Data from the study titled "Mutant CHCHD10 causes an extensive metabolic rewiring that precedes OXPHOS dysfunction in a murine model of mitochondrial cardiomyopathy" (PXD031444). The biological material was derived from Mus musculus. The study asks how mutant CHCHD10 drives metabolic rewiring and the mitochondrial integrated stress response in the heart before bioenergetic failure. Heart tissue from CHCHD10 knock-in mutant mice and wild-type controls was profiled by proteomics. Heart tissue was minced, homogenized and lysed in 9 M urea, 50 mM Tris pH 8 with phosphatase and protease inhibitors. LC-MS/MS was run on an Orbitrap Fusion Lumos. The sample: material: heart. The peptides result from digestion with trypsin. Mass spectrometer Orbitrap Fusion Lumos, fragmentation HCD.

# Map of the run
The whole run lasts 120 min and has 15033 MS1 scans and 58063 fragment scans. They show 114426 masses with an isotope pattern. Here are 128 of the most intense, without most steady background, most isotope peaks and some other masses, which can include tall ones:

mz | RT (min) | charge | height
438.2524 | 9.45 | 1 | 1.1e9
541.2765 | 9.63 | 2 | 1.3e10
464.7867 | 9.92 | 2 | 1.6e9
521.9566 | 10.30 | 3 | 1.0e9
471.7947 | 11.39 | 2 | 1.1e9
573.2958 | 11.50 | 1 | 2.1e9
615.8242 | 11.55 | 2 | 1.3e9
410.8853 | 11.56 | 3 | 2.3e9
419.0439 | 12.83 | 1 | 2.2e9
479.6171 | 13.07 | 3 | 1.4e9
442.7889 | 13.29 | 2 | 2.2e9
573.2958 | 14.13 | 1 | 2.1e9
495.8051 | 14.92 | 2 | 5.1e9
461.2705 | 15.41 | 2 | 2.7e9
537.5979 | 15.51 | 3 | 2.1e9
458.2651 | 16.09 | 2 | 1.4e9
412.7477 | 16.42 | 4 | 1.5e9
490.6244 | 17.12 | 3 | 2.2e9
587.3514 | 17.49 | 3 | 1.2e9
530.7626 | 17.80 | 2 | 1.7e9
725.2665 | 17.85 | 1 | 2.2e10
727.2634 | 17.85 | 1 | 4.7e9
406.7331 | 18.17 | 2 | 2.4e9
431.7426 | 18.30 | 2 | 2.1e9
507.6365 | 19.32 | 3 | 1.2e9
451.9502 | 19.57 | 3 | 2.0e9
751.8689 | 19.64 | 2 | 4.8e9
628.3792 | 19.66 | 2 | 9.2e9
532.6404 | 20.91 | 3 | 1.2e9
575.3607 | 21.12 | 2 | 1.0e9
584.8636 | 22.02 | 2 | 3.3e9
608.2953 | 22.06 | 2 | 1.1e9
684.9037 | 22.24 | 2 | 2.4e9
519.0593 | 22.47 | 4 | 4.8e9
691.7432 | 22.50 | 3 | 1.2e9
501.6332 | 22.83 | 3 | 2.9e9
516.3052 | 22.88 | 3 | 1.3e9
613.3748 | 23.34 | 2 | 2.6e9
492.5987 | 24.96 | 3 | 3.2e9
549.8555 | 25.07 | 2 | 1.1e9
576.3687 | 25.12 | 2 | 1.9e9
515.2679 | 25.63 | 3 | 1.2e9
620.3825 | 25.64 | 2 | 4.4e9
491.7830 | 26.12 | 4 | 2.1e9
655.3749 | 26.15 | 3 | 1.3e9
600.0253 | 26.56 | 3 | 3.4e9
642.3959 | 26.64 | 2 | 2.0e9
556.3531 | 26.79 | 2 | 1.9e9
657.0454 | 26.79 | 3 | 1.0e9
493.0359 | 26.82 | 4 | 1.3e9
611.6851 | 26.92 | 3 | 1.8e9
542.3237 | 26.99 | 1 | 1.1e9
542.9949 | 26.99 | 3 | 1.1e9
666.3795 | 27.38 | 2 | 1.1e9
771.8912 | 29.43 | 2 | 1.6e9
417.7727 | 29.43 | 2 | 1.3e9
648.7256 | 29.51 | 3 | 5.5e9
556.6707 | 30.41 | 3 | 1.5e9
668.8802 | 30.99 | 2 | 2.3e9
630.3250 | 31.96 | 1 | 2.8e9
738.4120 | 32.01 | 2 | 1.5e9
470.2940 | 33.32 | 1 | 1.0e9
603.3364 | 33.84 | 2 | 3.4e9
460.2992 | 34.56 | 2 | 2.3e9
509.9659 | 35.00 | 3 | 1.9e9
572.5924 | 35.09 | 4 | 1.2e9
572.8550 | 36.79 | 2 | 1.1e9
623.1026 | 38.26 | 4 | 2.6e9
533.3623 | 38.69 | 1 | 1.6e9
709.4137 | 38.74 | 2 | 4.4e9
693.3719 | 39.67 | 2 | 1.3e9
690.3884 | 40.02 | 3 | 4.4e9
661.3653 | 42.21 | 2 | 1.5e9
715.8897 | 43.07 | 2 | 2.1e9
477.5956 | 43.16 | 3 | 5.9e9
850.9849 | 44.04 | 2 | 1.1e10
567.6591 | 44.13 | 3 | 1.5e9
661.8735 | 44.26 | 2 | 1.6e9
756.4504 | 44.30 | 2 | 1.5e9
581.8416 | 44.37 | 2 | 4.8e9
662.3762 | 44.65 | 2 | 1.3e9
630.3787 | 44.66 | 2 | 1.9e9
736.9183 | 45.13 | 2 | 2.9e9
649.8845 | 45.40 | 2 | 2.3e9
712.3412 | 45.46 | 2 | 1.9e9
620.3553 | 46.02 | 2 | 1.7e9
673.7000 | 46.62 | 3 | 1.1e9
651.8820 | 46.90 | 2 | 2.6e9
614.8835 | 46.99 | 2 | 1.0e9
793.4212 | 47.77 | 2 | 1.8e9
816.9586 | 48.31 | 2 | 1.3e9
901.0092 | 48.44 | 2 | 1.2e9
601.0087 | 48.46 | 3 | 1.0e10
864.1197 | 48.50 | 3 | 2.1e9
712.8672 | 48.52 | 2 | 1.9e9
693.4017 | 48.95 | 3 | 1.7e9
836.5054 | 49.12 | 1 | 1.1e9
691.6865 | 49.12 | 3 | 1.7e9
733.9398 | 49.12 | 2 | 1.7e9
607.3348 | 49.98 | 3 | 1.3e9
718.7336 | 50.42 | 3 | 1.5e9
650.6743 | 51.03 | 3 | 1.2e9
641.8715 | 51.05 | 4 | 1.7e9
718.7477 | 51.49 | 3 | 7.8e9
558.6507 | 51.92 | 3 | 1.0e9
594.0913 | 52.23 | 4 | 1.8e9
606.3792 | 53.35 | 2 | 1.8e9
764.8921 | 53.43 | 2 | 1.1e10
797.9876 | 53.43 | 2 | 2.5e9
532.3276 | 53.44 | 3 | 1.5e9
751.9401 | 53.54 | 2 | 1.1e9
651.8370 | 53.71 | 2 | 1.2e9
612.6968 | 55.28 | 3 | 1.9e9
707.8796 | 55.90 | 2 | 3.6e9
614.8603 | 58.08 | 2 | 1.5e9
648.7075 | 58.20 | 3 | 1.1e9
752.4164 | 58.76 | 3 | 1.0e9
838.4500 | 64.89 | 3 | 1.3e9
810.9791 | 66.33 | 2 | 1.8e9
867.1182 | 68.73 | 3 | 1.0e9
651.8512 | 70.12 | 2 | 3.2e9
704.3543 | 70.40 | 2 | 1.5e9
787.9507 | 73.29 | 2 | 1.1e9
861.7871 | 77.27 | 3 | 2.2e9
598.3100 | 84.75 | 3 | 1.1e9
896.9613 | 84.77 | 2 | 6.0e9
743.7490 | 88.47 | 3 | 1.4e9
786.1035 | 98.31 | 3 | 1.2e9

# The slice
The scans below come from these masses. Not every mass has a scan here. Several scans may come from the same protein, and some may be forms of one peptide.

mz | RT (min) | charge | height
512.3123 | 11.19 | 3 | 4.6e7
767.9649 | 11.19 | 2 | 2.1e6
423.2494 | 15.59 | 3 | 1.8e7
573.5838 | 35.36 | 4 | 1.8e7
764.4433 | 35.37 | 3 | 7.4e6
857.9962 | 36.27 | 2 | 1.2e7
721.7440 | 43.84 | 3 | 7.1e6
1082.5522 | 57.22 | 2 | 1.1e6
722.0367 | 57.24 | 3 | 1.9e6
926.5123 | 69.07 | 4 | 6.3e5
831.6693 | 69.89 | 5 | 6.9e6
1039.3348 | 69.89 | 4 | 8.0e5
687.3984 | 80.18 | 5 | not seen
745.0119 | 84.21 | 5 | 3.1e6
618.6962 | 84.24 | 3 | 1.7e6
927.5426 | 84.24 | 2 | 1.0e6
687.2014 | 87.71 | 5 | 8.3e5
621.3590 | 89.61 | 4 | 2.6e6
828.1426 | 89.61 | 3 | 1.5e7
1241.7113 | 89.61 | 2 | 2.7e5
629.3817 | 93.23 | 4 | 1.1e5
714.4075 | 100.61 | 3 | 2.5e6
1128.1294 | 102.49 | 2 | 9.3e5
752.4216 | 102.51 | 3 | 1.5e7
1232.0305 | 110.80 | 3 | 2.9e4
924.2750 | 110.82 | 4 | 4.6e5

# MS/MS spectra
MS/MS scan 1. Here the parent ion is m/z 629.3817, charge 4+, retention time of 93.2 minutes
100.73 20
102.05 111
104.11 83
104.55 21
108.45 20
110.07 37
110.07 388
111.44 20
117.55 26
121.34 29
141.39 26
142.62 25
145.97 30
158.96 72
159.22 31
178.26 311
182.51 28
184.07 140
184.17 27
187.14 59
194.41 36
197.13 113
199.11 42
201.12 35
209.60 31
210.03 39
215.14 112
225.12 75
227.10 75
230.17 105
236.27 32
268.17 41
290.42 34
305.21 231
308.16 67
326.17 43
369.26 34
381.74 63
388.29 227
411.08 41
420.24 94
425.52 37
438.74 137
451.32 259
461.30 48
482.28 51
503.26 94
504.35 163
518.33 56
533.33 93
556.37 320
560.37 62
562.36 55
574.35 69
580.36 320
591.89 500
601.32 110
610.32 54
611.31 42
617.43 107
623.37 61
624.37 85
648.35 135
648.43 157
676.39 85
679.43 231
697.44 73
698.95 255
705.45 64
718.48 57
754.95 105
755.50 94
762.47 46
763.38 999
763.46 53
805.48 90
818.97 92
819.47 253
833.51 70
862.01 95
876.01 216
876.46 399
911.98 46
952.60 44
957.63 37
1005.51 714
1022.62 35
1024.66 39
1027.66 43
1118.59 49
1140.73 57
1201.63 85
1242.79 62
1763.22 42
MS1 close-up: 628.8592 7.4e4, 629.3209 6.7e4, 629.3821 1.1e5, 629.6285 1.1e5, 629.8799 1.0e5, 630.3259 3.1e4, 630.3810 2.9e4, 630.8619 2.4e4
Best hit: (+304.21)-DIDDLELTLAK(+304.21)VEK(+304.21) 90%
Protein: Myosin-6 (Myh6, Q02566) (or a close relative)
Annotated peaks: [(102.05, "imm(E)"), (187.14, "int LT-CO"), (197.13, "int LT-H2O"), (215.14, "int LT"), (305.21, "whole tag"), (420.24, "b1+"), (451.32, "y1+"), (504.35, "int AK(+304.21)"), (533.33, "b2+"), (556.37, "y4++"), (562.36, "y2-H2O+"), (580.36, "y2+"), (591.89, "y5++"), (617.43, "int LAK(+304.21)"), (648.35, "b3+"), (648.43, "y6++"), (679.43, "y3+"), (698.95, "y7++"), (718.48, "int TLAK(+304.21)"), (755.50, "y8++"), (763.38, "b4+"), (876.46, "b5+"), (1005.51, "b6+"), (1118.59, "b7+"), (1201.63, "b8-H2O+")]

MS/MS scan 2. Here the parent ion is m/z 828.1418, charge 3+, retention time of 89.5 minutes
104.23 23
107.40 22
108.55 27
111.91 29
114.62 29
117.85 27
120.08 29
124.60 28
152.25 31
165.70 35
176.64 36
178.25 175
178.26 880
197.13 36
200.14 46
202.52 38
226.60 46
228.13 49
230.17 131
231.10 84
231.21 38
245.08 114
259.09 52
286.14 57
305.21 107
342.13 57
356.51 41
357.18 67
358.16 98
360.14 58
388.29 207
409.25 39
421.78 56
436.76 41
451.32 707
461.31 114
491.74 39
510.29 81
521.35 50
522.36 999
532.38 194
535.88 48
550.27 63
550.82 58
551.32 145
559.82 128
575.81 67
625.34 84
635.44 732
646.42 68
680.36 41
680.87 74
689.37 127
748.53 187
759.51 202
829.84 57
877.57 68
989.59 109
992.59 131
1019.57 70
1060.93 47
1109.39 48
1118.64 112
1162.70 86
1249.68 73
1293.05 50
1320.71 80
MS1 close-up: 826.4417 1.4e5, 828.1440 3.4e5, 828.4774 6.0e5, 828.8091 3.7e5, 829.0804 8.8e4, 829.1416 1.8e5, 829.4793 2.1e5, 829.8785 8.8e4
Best hit: VK(+304.21)NLTEEMAGLDEIIAK(+304.21) 99%
Protein: Myosin-6 (Myh6, Q02566)
Annotated peaks: [(200.14, "int NL-CO"), (228.13, "int NL"), (231.10, "int TE"), (245.08, "int DE"), (259.09, "int EE"), (286.14, "int GLD"), (305.21, "whole tag"), (342.13, "int TEE-H2O"), (357.18, "int AGLD"), (358.16, "int LDE"), (360.14, "int TEE"), (421.78, "b5-H2O++"), (451.32, "y1+"), (522.36, "y2+"), (532.38, "b2+"), (550.82, "b7-H2O++"), (559.82, "b7++"), (625.34, "b8++"), (635.44, "y3+"), (646.42, "b3+"), (680.36, "b10-H2O++"), (689.37, "b10++"), (748.53, "y4+"), (759.51, "b4+"), (877.57, "y5+"), (989.59, "b6+"), (992.59, "y6+"), (1118.64, "b7+"), (1162.70, "y8+"), (1249.68, "b8+"), (1320.71, "b9+")]

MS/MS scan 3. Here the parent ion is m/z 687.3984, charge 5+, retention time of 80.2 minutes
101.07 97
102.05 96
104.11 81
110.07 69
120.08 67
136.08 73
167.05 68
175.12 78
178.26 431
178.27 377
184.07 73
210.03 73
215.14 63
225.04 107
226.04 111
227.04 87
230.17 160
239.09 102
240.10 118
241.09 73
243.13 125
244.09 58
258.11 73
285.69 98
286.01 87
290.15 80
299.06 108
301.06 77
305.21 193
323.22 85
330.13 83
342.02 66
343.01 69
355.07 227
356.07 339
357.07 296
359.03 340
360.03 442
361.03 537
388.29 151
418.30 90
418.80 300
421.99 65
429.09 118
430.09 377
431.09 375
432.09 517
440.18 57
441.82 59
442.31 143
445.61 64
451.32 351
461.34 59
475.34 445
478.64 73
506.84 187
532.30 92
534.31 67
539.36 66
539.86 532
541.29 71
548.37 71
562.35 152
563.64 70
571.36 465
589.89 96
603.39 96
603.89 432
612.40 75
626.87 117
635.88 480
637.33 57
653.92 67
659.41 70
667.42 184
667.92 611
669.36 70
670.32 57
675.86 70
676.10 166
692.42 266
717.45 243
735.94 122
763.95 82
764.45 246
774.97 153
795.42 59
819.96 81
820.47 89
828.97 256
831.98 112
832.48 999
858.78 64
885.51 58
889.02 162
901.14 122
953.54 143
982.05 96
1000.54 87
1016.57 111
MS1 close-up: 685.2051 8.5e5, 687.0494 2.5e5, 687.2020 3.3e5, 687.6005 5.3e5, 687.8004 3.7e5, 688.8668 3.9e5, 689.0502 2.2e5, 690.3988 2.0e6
Best hit: (+304.21)-VK(+304.21)LEQQVDDLEGSLEQ(+0.98)EK(+304.21)K(+304.21) 98%
Protein: Myosin-6 (Myh6, Q02566) (or a close relative)
Annotated peaks: [(101.07, "imm(Q)"), (102.05, "imm(E)"), (215.14, "int LE-CO"), (240.10, "int EQ-H2O"), (243.13, "int LE"), (258.11, "int EQ"), (305.21, "whole tag"), (330.13, "int VDD"), (418.80, "b2++"), (442.31, "y2++"), (451.32, "y1+"), (475.34, "b3++"), (506.84, "y3++"), (539.86, "b4++"), (562.35, "y4-H2O++"), (571.36, "y4++"), (603.89, "b5++"), (626.87, "y5-H2O++"), (635.88, "y5++"), (659.41, "b6-NH3++"), (667.92, "b6++"), (692.42, "y6++"), (717.45, "b7++"), (735.94, "y7++"), (764.45, "y8++"), (774.97, "b8++"), (819.96, "y9-H2O++"), (820.47, "y9-H2O++ 13C"), (828.97, "y9++"), (832.48, "b9++"), (885.51, "y10++"), (889.02, "b10++"), (953.54, "b11++"), (982.05, "b12++"), (1000.54, "y12++"), (1016.57, "b13-H2O++")]

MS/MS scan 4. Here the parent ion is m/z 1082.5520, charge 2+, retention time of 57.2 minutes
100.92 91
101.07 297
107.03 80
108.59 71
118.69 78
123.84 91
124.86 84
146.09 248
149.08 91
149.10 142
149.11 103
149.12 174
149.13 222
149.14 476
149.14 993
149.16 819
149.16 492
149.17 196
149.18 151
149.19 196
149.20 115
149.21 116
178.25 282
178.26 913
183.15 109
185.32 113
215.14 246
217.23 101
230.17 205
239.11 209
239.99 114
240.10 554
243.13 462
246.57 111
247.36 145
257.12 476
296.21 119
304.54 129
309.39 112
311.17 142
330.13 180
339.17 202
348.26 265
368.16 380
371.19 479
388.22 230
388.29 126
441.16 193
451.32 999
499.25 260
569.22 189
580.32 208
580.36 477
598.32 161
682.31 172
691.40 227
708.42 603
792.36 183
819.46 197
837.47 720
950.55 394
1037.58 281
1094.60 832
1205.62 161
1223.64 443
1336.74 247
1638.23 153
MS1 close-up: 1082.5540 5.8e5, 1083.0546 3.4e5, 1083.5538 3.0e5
Best hit: LEQQVDDLEGSLEQEK(+304.21) 99%
Protein: Myosin-6 (Myh6, Q02566) (or a close relative)
Annotated peaks: [(101.07, "imm(Q)"), (215.14, "a2+"), (243.13, "b2+"), (330.13, "int VDD"), (371.19, "b3+"), (451.32, "y1+"), (499.25, "b4+"), (580.32, "b5-H2O+"), (580.36, "y2+"), (598.32, "b5+"), (691.40, "y3-NH3+"), (708.42, "y3+"), (819.46, "y4-H2O+"), (837.47, "y4+"), (950.55, "y5+"), (1037.58, "y6+"), (1094.60, "y7+"), (1205.62, "y8-H2O+"), (1223.64, "y8+"), (1336.74, "y9+")]

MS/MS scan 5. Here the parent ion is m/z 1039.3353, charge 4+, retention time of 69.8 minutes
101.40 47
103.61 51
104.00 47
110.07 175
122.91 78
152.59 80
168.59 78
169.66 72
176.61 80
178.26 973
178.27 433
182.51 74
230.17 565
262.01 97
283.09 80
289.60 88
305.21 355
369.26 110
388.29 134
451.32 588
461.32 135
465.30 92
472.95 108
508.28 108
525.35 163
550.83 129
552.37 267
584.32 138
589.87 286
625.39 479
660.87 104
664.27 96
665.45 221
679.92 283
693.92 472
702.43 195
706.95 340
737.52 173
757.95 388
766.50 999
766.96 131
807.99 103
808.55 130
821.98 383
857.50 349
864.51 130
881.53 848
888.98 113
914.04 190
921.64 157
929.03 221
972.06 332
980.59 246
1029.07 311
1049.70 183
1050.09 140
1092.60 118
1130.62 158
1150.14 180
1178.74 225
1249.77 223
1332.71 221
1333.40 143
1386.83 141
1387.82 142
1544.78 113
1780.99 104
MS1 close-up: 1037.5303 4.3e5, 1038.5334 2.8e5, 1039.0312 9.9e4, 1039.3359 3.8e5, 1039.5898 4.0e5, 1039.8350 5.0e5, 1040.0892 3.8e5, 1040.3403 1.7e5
Best hit: (+304.21)-K(+304.21)ALQEAHQQALDDLQAEEDK(+304.21)VN(+0.98)TLTK(+304.21) 99%
Protein: Myosin-6 (Myh6, Q02566) (or a close relative)
Annotated peaks: [(110.07, "imm(H)"), (305.21, "whole tag"), (369.26, "b1++"), (451.32, "y1+"), (461.32, "b3++"), (525.35, "b4++"), (552.37, "y2+"), (589.87, "b5++"), (625.39, "b6++"), (665.45, "y3+"), (693.92, "b7++"), (706.95, "y7++"), (737.52, "b1+"), (757.95, "b8++"), (766.50, "y4+"), (808.55, "b2+"), (821.98, "b9++"), (857.50, "b10++"), (864.51, "y5-NH3+"), (881.53, "y5+"), (914.04, "b11++"), (921.64, "b3+"), (929.03, "y11++"), (980.59, "y6+"), (1029.07, "b13++"), (1049.70, "b4+"), (1178.74, "b5+"), (1249.77, "b6+"), (1386.83, "b7+"), (1544.78, "y22-NH3++")]

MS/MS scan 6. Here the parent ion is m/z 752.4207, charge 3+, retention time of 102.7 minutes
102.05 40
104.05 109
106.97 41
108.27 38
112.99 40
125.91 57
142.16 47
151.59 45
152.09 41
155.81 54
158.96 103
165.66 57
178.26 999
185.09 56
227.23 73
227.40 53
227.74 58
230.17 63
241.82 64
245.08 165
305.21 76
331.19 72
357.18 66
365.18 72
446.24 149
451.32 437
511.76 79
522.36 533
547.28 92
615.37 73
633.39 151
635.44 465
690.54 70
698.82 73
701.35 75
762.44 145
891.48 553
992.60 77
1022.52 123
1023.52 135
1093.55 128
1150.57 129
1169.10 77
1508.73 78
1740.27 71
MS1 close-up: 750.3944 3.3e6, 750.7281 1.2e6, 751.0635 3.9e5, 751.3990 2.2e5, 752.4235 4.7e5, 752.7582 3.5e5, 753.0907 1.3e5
Compared with scan 2, the neutral mass is about 227.16 Da lighter. Recurring here: scan 2's y1+, y2+, y3+ and y6+. Shifted by that mass: that scan's b6+ to 762.44 (b4+ here), b7+ to 891.48 (b5+ here), b8+ to 1022.52 (b6+ here), b9+ to 1093.55 (b7+ here).
Best hit: (+304.21)-NLTEEMAGLDEIIAK(+304.21) 99%
Protein: Myosin-6 (Myh6, Q02566)
Annotated peaks: [(102.05, "imm(E)"), (104.05, "imm(M)"), (245.08, "int DE"), (305.21, "whole tag"), (357.18, "int AGLD"), (451.32, "y1+"), (522.36, "y2+"), (633.39, "b3+"), (635.44, "y3+"), (762.44, "b4+"), (891.48, "b5+"), (992.60, "y6+"), (1022.52, "b6+"), (1023.52, "b6+ 13C"), (1093.55, "b7+"), (1150.57, "b8+")]

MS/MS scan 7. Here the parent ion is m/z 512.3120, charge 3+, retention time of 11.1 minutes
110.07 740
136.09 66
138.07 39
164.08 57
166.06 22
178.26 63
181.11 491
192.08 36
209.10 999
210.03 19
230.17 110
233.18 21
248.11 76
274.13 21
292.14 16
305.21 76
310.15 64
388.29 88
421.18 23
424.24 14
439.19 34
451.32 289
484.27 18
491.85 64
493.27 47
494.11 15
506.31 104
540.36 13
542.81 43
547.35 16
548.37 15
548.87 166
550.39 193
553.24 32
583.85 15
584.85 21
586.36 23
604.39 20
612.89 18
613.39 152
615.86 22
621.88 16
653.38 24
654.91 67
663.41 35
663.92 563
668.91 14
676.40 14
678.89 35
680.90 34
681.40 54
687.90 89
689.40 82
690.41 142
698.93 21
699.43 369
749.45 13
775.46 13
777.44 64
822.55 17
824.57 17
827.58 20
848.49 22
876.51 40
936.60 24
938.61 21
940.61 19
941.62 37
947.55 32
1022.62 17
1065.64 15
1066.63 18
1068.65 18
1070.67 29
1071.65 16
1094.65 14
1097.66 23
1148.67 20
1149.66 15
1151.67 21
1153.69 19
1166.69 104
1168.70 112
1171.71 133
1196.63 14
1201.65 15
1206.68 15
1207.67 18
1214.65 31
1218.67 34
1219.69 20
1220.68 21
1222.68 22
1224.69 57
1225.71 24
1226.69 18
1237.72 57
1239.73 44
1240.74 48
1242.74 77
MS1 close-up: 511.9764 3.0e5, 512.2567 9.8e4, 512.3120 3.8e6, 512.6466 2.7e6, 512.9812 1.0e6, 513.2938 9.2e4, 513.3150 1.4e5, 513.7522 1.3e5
Best hit: HATENK(+304.21)VK(+304.21) 99%
Protein: Myosin-6 (Myh6, Q02566) (or a close relative)
Annotated peaks: [(110.07, "imm(H)"), (181.11, "a2+"), (209.10, "b2+"), (292.14, "b3-H2O+"), (305.21, "whole tag"), (310.15, "b3+"), (421.18, "b4-H2O+"), (439.19, "b4+"), (451.32, "y1+"), (484.27, "b6-H2O++"), (491.85, "y3++"), (493.27, "b6++"), (506.31, "prec-H2O+++"), (540.36, "y4-NH3++"), (542.81, "b7++"), (547.35, "int NK(+304.21)"), (548.87, "y4++"), (550.39, "y2+"), (553.24, "b5+"), (604.39, "y5-H2O++"), (613.39, "y5++"), (654.91, "y6-H2O++"), (663.92, "y6++"), (676.40, "int ENK(+304.21)"), (699.43, "y7++"), (775.46, "int ENK(+304.21)V"), (777.44, "int TENK(+304.21)")]

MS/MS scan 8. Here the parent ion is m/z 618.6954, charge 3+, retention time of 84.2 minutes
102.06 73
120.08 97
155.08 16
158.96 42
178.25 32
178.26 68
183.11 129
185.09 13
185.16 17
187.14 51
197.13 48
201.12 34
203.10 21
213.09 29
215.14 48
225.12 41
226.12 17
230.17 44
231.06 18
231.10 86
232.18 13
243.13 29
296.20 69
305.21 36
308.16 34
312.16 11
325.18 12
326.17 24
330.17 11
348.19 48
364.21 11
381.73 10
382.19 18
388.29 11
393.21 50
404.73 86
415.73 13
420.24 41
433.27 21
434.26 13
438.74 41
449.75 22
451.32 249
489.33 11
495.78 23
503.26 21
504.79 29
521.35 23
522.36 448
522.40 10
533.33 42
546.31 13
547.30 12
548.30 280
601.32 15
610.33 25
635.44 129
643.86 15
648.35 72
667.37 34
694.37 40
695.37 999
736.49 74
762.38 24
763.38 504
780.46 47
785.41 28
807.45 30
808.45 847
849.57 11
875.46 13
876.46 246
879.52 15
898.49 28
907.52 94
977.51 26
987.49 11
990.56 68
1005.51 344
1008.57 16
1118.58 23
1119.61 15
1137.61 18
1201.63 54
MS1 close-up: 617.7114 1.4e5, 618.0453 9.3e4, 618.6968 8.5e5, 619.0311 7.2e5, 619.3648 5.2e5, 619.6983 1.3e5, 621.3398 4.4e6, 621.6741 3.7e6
Relative to scan 1, the neutral mass is about 660.43 Da lighter. Shared peaks include scan 1's b1+, b2+, b3+, b4+, b5+, b6+, b7+ and y1+.
Best hit: (+304.21)-DIDDLELTLAK(+304.21) 99%
Protein: Myosin-6 (Myh6, Q02566) (or a close relative)
Annotated peaks: [(102.06, "imm(E)"), (305.21, "whole tag"), (420.24, "b1+"), (451.32, "y1+"), (522.36, "y2+"), (533.33, "b2+"), (635.44, "y3+"), (648.35, "b3+"), (736.49, "y4+"), (763.38, "b4+"), (849.57, "y5+"), (876.46, "b5+"), (977.51, "a6+"), (987.49, "b6-H2O+"), (1005.51, "b6+"), (1118.58, "b7+"), (1201.63, "b8-H2O+")]

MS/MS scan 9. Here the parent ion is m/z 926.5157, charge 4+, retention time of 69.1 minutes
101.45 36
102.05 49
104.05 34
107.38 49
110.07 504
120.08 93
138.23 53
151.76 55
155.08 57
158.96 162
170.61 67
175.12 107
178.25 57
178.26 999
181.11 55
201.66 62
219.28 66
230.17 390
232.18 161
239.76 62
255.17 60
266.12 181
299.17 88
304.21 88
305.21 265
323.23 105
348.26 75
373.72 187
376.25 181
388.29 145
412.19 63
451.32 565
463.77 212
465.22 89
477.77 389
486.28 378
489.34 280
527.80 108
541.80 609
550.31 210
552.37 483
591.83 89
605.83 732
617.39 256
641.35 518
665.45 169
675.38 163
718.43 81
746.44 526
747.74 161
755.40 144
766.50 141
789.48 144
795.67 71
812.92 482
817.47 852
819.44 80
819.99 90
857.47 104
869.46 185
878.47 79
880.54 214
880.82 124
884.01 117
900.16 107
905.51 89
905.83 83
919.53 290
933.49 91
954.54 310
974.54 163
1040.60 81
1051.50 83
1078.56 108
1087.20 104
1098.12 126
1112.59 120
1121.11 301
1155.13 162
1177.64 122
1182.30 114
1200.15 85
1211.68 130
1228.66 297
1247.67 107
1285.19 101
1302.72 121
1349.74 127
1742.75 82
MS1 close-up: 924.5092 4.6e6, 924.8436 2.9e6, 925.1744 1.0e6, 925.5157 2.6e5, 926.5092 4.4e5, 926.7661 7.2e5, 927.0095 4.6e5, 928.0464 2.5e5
Best hit: (+304.21)-ALQEAHQQALDDLQAEED(-18.01)K(+304.21)VNTLTK(+304.21) 40%; (+304.21)-ALQEAHQQALDDLQAE(-18.01)EDK(+304.21)VNTLTK(+304.21) 25%; (+304.21)-ALQEAHQQALDDLQAEE(-18.01)DK(+304.21)VNTLTK(+304.21) 25%
Protein: Myosin-6 (Myh6, Q02566) (or a close relative)
Annotated peaks under the best match: [(102.05, "imm(E)"), (110.07, "imm(H)"), (266.12, "int HQ"), (305.21, "whole tag"), (348.26, "a1+"), (376.25, "b1+"), (451.32, "y1+"), (465.22, "int AHQQ"), (477.77, "b6++"), (489.34, "b2+"), (541.80, "b7++"), (552.37, "y2+"), (605.83, "b8++"), (617.39, "b3+"), (641.35, "b9++"), (665.45, "y3+"), (746.44, "b4+"), (755.40, "b11++"), (766.50, "y4+"), (789.48, "a5+"), (812.92, "b12++"), (817.47, "b5+"), (869.46, "b13++"), (880.54, "y5+"), (884.01, "y10++"), (919.53, "y11++"), (933.49, "b14++"), (954.54, "b6+"), (1155.13, "y15++"), (1211.68, "y16++")]

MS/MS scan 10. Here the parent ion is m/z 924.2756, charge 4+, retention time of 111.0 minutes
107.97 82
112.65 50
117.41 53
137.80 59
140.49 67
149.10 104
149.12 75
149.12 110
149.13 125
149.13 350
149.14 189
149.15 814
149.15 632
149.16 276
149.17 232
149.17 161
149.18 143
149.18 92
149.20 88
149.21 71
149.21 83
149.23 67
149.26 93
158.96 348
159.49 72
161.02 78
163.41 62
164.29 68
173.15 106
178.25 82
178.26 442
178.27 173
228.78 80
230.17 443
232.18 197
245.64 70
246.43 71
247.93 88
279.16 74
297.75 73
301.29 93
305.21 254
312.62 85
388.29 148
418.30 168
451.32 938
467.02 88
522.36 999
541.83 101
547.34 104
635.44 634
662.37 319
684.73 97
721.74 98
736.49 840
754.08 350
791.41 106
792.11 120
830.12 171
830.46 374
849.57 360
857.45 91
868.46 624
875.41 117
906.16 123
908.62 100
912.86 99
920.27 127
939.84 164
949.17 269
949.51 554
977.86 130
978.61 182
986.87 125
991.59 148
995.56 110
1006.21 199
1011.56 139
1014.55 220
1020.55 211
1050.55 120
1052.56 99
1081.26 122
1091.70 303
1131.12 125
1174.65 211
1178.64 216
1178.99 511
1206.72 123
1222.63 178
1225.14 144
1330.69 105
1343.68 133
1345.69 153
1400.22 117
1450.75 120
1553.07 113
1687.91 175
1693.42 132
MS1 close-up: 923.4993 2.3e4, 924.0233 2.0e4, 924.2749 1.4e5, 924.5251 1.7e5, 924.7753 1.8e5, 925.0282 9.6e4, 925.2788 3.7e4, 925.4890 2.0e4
Relative to scan 8, this peptide measures about 1840.01 Da heavier. The peaks in common include scan 8's y1+, y2+, y3+, y4+ and y5+.
Best hit: (+304.21)-LEDEC(+57.02)SELK(+304.21)K(+304.21)DIDDLELTLAK(+304.21) 99%
Protein: Myosin-6 (Myh6, Q02566) (or a close relative)
Annotated peaks: [(305.21, "whole tag"), (418.30, "b1+"), (451.32, "y1+"), (522.36, "y2+"), (547.34, "b2+"), (635.44, "y3+"), (662.37, "b3+"), (736.49, "y4+"), (754.08, "b11+++"), (791.41, "b4+"), (830.12, "b13+++"), (830.46, "b13+++ 13C"), (849.57, "y5+"), (868.46, "b14+++"), (906.16, "b15+++"), (949.17, "b16+++"), (949.51, "b16+++ 13C"), (978.61, "y6+"), (986.87, "b17+++"), (991.59, "y12++"), (1011.56, "y18+++"), (1020.55, "b18+++"), (1091.70, "y7+"), (1178.64, "b12-NH3++"), (1206.72, "y8+")]

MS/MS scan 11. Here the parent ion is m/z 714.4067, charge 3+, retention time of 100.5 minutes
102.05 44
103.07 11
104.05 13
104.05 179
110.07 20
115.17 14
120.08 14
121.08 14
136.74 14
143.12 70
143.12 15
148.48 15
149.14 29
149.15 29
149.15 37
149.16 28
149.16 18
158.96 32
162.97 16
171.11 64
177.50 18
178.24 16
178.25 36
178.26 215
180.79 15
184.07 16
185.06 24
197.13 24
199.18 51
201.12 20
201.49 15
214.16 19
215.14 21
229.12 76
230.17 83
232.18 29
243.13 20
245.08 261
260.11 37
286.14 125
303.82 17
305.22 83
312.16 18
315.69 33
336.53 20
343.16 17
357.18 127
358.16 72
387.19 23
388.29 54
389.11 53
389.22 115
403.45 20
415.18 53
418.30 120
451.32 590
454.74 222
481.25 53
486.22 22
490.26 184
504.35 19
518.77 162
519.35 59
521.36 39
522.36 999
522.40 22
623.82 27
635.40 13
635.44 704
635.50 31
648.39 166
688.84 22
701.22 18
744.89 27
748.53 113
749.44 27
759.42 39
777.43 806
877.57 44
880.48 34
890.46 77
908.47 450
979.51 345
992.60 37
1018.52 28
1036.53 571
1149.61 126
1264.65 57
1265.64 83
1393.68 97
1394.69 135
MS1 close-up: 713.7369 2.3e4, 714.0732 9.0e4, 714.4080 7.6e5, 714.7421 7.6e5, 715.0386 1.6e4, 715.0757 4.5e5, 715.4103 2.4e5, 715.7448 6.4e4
Compared with scan 6, the neutral mass is about 114.04 Da lighter. The peaks in common include scan 6's y1+, y2+, y3+ and y6+. Moved by the same mass: that scan's b3+ to 519.35 (b2+ here), b4+ to 648.39 (b3+ here), b5+ to 777.43 (b4+ here), b6+ to 908.47 (b5+ here), b7+ to 979.51 (b6+ here).
Best hit: (+304.21)-LTEEMAGLDEIIAK(+304.21) 99%
Protein: Myosin-6 (Myh6, Q02566)
Annotated peaks: [(102.05, "imm(E)"), (104.05, "imm(M)"), (143.12, "int GL-CO"), (171.11, "int GL"), (201.12, "int LD-CO"), (215.14, "int EI-CO"), (229.12, "int LD"), (243.13, "int EI"), (245.08, "int DE"), (260.11, "int MAG"), (286.14, "int GLD"), (305.22, "whole tag"), (357.18, "int AGLD"), (358.16, "int LDE"), (415.18, "int GLDE"), (418.30, "b1+"), (451.32, "y1+"), (504.35, "y2-H2O+"), (519.35, "b2+"), (522.36, "y2+"), (635.44, "y3+"), (648.39, "b3+"), (748.53, "y4+"), (749.44, "a4+"), (759.42, "b4-H2O+"), (777.43, "b4+"), (877.57, "y5+"), (880.48, "a5+"), (890.46, "b5-H2O+"), (908.47, "b5+"), (979.51, "b6+"), (992.60, "y6+"), (1018.52, "b7-H2O+"), (1036.53, "b7+"), (1149.61, "b8+"), (1264.65, "b9+"), (1265.64, "b9+ 13C"), (1393.68, "b10+"), (1394.69, "b10+ 13C")]

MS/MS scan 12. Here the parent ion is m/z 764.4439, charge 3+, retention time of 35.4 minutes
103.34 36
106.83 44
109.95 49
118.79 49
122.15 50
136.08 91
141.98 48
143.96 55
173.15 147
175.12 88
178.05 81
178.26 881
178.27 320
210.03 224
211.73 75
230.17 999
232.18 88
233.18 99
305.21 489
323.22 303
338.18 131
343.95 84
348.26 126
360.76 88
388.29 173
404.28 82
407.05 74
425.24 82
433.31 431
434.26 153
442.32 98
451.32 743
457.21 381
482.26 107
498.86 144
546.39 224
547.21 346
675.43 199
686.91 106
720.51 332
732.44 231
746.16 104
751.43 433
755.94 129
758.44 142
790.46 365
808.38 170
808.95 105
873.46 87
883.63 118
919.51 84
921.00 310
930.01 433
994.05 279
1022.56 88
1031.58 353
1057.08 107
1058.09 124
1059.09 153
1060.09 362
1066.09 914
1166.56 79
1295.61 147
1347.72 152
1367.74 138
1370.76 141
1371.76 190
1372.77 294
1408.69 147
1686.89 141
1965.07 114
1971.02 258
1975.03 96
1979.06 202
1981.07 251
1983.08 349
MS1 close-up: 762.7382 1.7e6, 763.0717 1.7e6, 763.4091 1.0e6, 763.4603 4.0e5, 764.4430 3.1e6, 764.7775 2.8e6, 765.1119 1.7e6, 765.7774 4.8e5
Best hit: K(+304.21)LEDEC(+57.02)SELK(+304.21)K(+304.21) 95%
Protein: Myosin-6 (Myh6, Q02566) (or a close relative)
Annotated peaks: [(305.21, "whole tag"), (433.31, "y1-H2O+"), (442.32, "y2++"), (451.32, "y1+"), (498.86, "y3++"), (546.39, "b2+"), (675.43, "b3+"), (686.91, "y6++"), (751.43, "y7++"), (758.44, "prec-H2O+++"), (790.46, "b4+"), (808.95, "y8++"), (873.46, "y9++"), (883.63, "y2+"), (919.51, "b5+"), (921.00, "b10++"), (930.01, "y10++"), (1166.56, "b7+"), (1295.61, "b8+"), (1408.69, "b9+")]

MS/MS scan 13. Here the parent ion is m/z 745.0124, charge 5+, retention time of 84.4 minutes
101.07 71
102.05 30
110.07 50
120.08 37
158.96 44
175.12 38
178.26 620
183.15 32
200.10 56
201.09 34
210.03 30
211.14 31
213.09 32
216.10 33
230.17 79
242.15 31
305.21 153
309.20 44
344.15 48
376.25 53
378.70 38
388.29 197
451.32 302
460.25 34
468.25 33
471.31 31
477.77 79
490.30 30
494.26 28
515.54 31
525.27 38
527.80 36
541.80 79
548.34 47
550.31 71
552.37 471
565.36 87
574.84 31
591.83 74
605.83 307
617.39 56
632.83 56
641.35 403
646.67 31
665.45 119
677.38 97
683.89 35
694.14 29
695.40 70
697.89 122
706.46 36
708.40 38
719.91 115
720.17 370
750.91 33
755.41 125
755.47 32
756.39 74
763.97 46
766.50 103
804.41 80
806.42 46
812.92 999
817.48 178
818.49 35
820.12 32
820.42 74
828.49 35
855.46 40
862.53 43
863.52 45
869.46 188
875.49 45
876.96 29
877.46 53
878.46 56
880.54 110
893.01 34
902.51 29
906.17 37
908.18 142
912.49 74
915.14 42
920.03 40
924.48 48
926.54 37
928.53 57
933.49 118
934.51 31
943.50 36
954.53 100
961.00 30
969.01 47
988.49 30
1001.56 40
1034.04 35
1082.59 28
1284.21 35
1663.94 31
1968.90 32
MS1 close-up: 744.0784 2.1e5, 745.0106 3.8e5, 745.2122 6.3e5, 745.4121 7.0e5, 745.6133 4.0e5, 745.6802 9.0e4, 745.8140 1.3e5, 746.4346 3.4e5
Relative to scan 5, the neutral mass is about 433.29 Da lighter. The peaks in common include scan 5's y1+, y2+, y3+ and y4+.
Best hit: (+304.21)-ALQEAHQQALDDLQAEEDK(+304.21)VNTLTK(+304.21) 99%
Protein: Myosin-6 (Myh6, Q02566) (or a close relative)
Annotated peaks: [(101.07, "imm(Q)"), (102.05, "imm(E)"), (110.07, "imm(H)"), (200.10, "int QA"), (201.09, "int EA"), (216.10, "int NT"), (242.15, "int LQ"), (305.21, "whole tag"), (344.15, "int LDD"), (376.25, "b1+"), (451.32, "y1+"), (471.31, "y7+++"), (477.77, "b6++"), (541.80, "b7++"), (548.34, "int DK(+304.21)"), (552.37, "y2+"), (605.83, "b8++"), (617.39, "b3+"), (632.83, "b9-NH3++"), (641.35, "b9++"), (665.45, "y3+"), (677.38, "int EDK(+304.21)"), (697.89, "b10++"), (706.46, "y7++"), (755.41, "b11++"), (763.97, "y8++"), (766.50, "y4+"), (804.41, "b12-NH3++"), (806.42, "int EEDK(+304.21)"), (812.92, "b12++"), (817.48, "b5+"), (828.49, "y9++"), (862.53, "y5-H2O+"), (863.52, "y5-NH3+"), (869.46, "b13++"), (880.54, "y5+"), (893.01, "y10++"), (924.48, "b14-H2O++"), (926.54, "a6+"), (928.53, "y11++"), (933.49, "b14++"), (954.53, "b6+"), (969.01, "b15++"), (1082.59, "b7+")]

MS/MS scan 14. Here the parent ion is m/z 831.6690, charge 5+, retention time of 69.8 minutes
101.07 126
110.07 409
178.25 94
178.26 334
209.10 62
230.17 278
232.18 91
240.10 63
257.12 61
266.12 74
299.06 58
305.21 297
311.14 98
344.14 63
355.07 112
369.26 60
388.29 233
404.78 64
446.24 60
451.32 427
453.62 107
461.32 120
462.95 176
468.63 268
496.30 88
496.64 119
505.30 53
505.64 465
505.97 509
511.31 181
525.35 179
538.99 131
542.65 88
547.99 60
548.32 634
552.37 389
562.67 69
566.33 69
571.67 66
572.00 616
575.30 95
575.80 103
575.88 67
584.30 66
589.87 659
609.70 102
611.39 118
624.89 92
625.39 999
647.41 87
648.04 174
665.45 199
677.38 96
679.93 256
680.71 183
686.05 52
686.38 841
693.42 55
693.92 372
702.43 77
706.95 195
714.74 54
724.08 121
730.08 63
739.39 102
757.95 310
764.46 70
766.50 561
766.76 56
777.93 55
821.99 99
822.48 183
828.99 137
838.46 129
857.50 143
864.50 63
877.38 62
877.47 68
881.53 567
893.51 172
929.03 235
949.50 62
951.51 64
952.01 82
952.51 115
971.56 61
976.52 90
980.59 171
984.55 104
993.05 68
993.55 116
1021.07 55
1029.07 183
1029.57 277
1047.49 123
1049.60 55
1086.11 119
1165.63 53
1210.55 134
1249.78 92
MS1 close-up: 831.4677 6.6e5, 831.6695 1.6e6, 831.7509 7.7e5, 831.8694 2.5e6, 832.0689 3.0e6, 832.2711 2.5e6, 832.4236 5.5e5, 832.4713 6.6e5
The same neutral mass as scan 5, at another charge and at about the same time. The peaks in common include that scan's y1+, y2+, y3+, y4+, y5+, y6+, y7++ and y11++.
Best hit: (+304.21)-K(+304.21)ALQEAHQQALDDLQAEEDK(+304.21)VN(+0.98)TLTK(+304.21) 99%
Protein: Myosin-6 (Myh6, Q02566) (or a close relative)
Annotated peaks: [(101.07, "imm(Q)"), (110.07, "imm(H)"), (209.10, "int AH"), (257.12, "int QQ"), (266.12, "int HQ"), (305.21, "whole tag"), (344.14, "int LDD"), (369.26, "b1++"), (404.78, "b2++"), (451.32, "y1+"), (461.32, "b3++"), (462.95, "b7+++"), (505.64, "b8+++"), (505.97, "b8+++ 13C"), (525.35, "b4++"), (548.32, "b9+++"), (552.37, "y2+"), (572.00, "b10+++"), (589.87, "b5++"), (609.70, "b11+++"), (625.39, "b6++"), (647.41, "int DK(+304.21)V"), (648.04, "b12+++"), (665.45, "y3+"), (677.38, "int EDK(+304.21)"), (686.38, "b13+++"), (693.92, "b7++"), (706.95, "y7++"), (724.08, "b14+++"), (757.95, "b8++"), (764.46, "y8++"), (766.50, "y4+"), (766.76, "b15+++"), (821.99, "b9++"), (822.48, "b9++ 13C"), (828.99, "y9++"), (857.50, "b10++"), (864.50, "y5-NH3+"), (881.53, "y5+"), (893.51, "y10++"), (929.03, "y11++"), (971.56, "b12++"), (980.59, "y6+"), (984.55, "y12-NH3++"), (993.05, "y12++"), (993.55, "y12++ 13C"), (1029.07, "b13++"), (1029.57, "b13++ 13C"), (1049.60, "y13++"), (1249.78, "b6+")]

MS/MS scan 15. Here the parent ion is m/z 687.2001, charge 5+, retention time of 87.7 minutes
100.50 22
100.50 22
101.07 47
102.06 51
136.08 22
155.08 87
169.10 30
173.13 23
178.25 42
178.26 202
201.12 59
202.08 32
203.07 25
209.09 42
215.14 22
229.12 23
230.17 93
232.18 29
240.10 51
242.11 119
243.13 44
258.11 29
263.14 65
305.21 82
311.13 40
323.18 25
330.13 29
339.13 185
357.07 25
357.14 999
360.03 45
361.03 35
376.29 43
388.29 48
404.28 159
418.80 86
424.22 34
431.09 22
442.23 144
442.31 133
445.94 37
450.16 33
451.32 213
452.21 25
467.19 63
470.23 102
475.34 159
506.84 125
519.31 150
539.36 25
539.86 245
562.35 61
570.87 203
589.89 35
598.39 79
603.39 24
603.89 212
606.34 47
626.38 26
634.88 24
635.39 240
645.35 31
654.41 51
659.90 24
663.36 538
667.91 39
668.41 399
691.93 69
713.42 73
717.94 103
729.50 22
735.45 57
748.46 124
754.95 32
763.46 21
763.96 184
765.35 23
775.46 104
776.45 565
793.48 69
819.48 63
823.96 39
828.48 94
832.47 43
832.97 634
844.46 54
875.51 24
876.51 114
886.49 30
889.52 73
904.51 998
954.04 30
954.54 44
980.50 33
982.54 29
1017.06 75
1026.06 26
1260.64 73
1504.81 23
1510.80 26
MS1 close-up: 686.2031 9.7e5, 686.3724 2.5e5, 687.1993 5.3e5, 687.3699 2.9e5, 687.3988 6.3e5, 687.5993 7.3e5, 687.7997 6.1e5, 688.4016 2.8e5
Against scan 3, the neutral mass is about 0.99 Da lighter. Shared peaks include that scan's b2++, b3++, b4++, b5++, y1+, y2++ and y3++. Moved by the same mass, divided by the ion's charge: scan 3's y4++ to 570.87, y5++ to 635.39, y6++ to 691.93, y7++ to 735.45, y8++ to 763.96.
Best hit: (+304.21)-VK(+304.21)LEQQVDDLEGSLEQEK(+304.21)K(+304.21) 99%
Protein: Myosin-6 (Myh6, Q02566) (or a close relative)
Annotated peaks: [(101.07, "imm(Q)"), (102.06, "imm(E)"), (305.21, "whole tag"), (330.13, "int VDD"), (376.29, "a1+"), (404.28, "b1+"), (418.80, "b2++"), (442.31, "y2++"), (451.32, "y1+"), (475.34, "b3++"), (506.84, "y3++"), (539.86, "b4++"), (562.35, "y4-NH3++"), (570.87, "y4++"), (603.89, "b5++"), (626.38, "y5-H2O++"), (635.39, "y5++"), (691.93, "y6++"), (735.45, "y7++"), (754.95, "y8-H2O++"), (763.96, "y8++"), (819.48, "y9-H2O++"), (823.96, "b9-NH3++"), (828.48, "y9++"), (876.51, "y10-NH3++"), (1017.06, "b13-NH3++")]

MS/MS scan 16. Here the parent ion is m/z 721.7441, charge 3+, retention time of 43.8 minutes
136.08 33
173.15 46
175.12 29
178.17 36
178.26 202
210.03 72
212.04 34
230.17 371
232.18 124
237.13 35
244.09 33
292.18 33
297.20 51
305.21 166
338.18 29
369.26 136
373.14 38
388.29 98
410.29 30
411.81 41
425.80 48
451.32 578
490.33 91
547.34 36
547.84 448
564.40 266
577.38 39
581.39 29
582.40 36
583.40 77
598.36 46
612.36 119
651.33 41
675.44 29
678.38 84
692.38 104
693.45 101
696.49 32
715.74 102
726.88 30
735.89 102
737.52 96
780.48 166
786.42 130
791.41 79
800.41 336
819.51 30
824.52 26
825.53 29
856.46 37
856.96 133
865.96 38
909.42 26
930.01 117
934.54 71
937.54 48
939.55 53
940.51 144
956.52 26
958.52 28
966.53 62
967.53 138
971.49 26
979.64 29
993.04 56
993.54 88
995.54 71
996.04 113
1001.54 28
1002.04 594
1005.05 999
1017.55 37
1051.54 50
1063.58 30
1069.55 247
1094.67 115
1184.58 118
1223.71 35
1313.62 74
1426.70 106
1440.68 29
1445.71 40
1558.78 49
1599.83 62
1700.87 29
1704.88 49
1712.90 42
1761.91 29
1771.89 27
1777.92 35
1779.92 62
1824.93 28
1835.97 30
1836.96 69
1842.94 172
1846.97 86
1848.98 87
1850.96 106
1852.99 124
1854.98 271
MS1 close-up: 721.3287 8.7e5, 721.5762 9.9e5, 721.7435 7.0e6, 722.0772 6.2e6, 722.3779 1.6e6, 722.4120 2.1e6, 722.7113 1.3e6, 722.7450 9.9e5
Best hit: (+304.21)-K(+304.21)LEDEC(+57.02)SELK(+304.21) 99%
Protein: Myosin-6 (Myh6, Q02566) (or a close relative)
Annotated peaks: [(305.21, "whole tag"), (369.26, "b1++"), (425.80, "b2++"), (451.32, "y1+"), (490.33, "b3++"), (547.84, "b4++"), (564.40, "y2+"), (612.36, "b5++"), (675.44, "y3-H2O+"), (692.38, "b6++"), (693.45, "y3+"), (715.74, "prec-H2O+++"), (726.88, "b7-H2O++"), (735.89, "b7++"), (737.52, "b1+"), (780.48, "y4+"), (791.41, "b8-H2O++"), (800.41, "b8++"), (856.96, "b9++"), (940.51, "y5+"), (979.64, "b3+"), (1051.54, "y6-H2O+"), (1069.55, "y6+"), (1094.67, "b4+"), (1184.58, "y7+"), (1223.71, "b5+"), (1313.62, "y8+"), (1426.70, "y9+"), (1599.83, "b8+"), (1712.90, "b9+")]

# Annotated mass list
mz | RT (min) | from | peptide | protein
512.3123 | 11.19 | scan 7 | HATENK(+304.21)VK(+304.21) | Myh6 (or a close relative)
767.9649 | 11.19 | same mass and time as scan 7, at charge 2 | HATENK(+304.21)VK(+304.21) | Myh6 (or a close relative)
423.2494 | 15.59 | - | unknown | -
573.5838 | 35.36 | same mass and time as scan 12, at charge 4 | K(+304.21)LEDEC(+57.02)SELK(+304.21)K(+304.21) | Myh6 (or a close relative)
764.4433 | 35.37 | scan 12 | K(+304.21)LEDEC(+57.02)SELK(+304.21)K(+304.21) | Myh6 (or a close relative)
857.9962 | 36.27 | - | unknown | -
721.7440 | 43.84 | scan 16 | (+304.21)-K(+304.21)LEDEC(+57.02)SELK(+304.21) | Myh6 (or a close relative)
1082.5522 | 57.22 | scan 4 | LEQQVDDLEGSLEQEK(+304.21) | Myh6 (or a close relative)
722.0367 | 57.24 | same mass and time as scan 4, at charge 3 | LEQQVDDLEGSLEQEK(+304.21) | Myh6 (or a close relative)
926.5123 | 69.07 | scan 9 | (+304.21)-ALQEAHQQALDDLQAEED(-18.01)K(+304.21)VNTLTK(+304.21) (site uncertain) | Myh6 (or a close relative)
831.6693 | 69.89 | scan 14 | (+304.21)-K(+304.21)ALQEAHQQALDDLQAEEDK(+304.21)VN(+0.98)TLTK(+304.21) | Myh6 (or a close relative)
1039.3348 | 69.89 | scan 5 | (+304.21)-K(+304.21)ALQEAHQQALDDLQAEEDK(+304.21)VN(+0.98)TLTK(+304.21) | Myh6 (or a close relative)
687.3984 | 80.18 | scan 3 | (+304.21)-VK(+304.21)LEQQVDDLEGSLEQ(+0.98)EK(+304.21)K(+304.21) | Myh6 (or a close relative)
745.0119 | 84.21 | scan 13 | (+304.21)-ALQEAHQQALDDLQAEEDK(+304.21)VNTLTK(+304.21) | Myh6 (or a close relative)
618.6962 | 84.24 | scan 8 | (+304.21)-DIDDLELTLAK(+304.21) | Myh6 (or a close relative)
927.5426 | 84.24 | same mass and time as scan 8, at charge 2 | (+304.21)-DIDDLELTLAK(+304.21) | Myh6 (or a close relative)
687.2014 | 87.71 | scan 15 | (+304.21)-VK(+304.21)LEQQVDDLEGSLEQEK(+304.21)K(+304.21) | Myh6 (or a close relative)
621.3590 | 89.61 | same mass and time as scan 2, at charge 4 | VK(+304.21)NLTEEMAGLDEIIAK(+304.21) | Myh6
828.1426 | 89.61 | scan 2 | VK(+304.21)NLTEEMAGLDEIIAK(+304.21) | Myh6
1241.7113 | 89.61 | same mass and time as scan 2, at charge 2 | VK(+304.21)NLTEEMAGLDEIIAK(+304.21) | Myh6
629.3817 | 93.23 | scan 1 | (+304.21)-DIDDLELTLAK(+304.21)VEK(+304.21) | Myh6 (or a close relative)
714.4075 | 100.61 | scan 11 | (+304.21)-LTEEMAGLDEIIAK(+304.21) | Myh6
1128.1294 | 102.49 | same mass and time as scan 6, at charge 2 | (+304.21)-NLTEEMAGLDEIIAK(+304.21) | Myh6
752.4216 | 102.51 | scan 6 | (+304.21)-NLTEEMAGLDEIIAK(+304.21) | Myh6
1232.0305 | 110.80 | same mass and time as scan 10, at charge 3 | (+304.21)-LEDEC(+57.02)SELK(+304.21)K(+304.21)DIDDLELTLAK(+304.21) | Myh6 (or a close relative)
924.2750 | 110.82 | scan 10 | (+304.21)-LEDEC(+57.02)SELK(+304.21)K(+304.21)DIDDLELTLAK(+304.21) | Myh6 (or a close relative)

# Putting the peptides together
- Scans 1, 2, 3, 4, 5, 6, 7, 8, 9, 10, 11, 12, 13, 14, 15 and 16: 13 peptides of Myosin-6 (Myh6, Q02566). These scans cover residues 944-968, 971-993, 999-1024 and 1027-1045 of its 1938 residues. 10 of the peptides could also come from a close relative.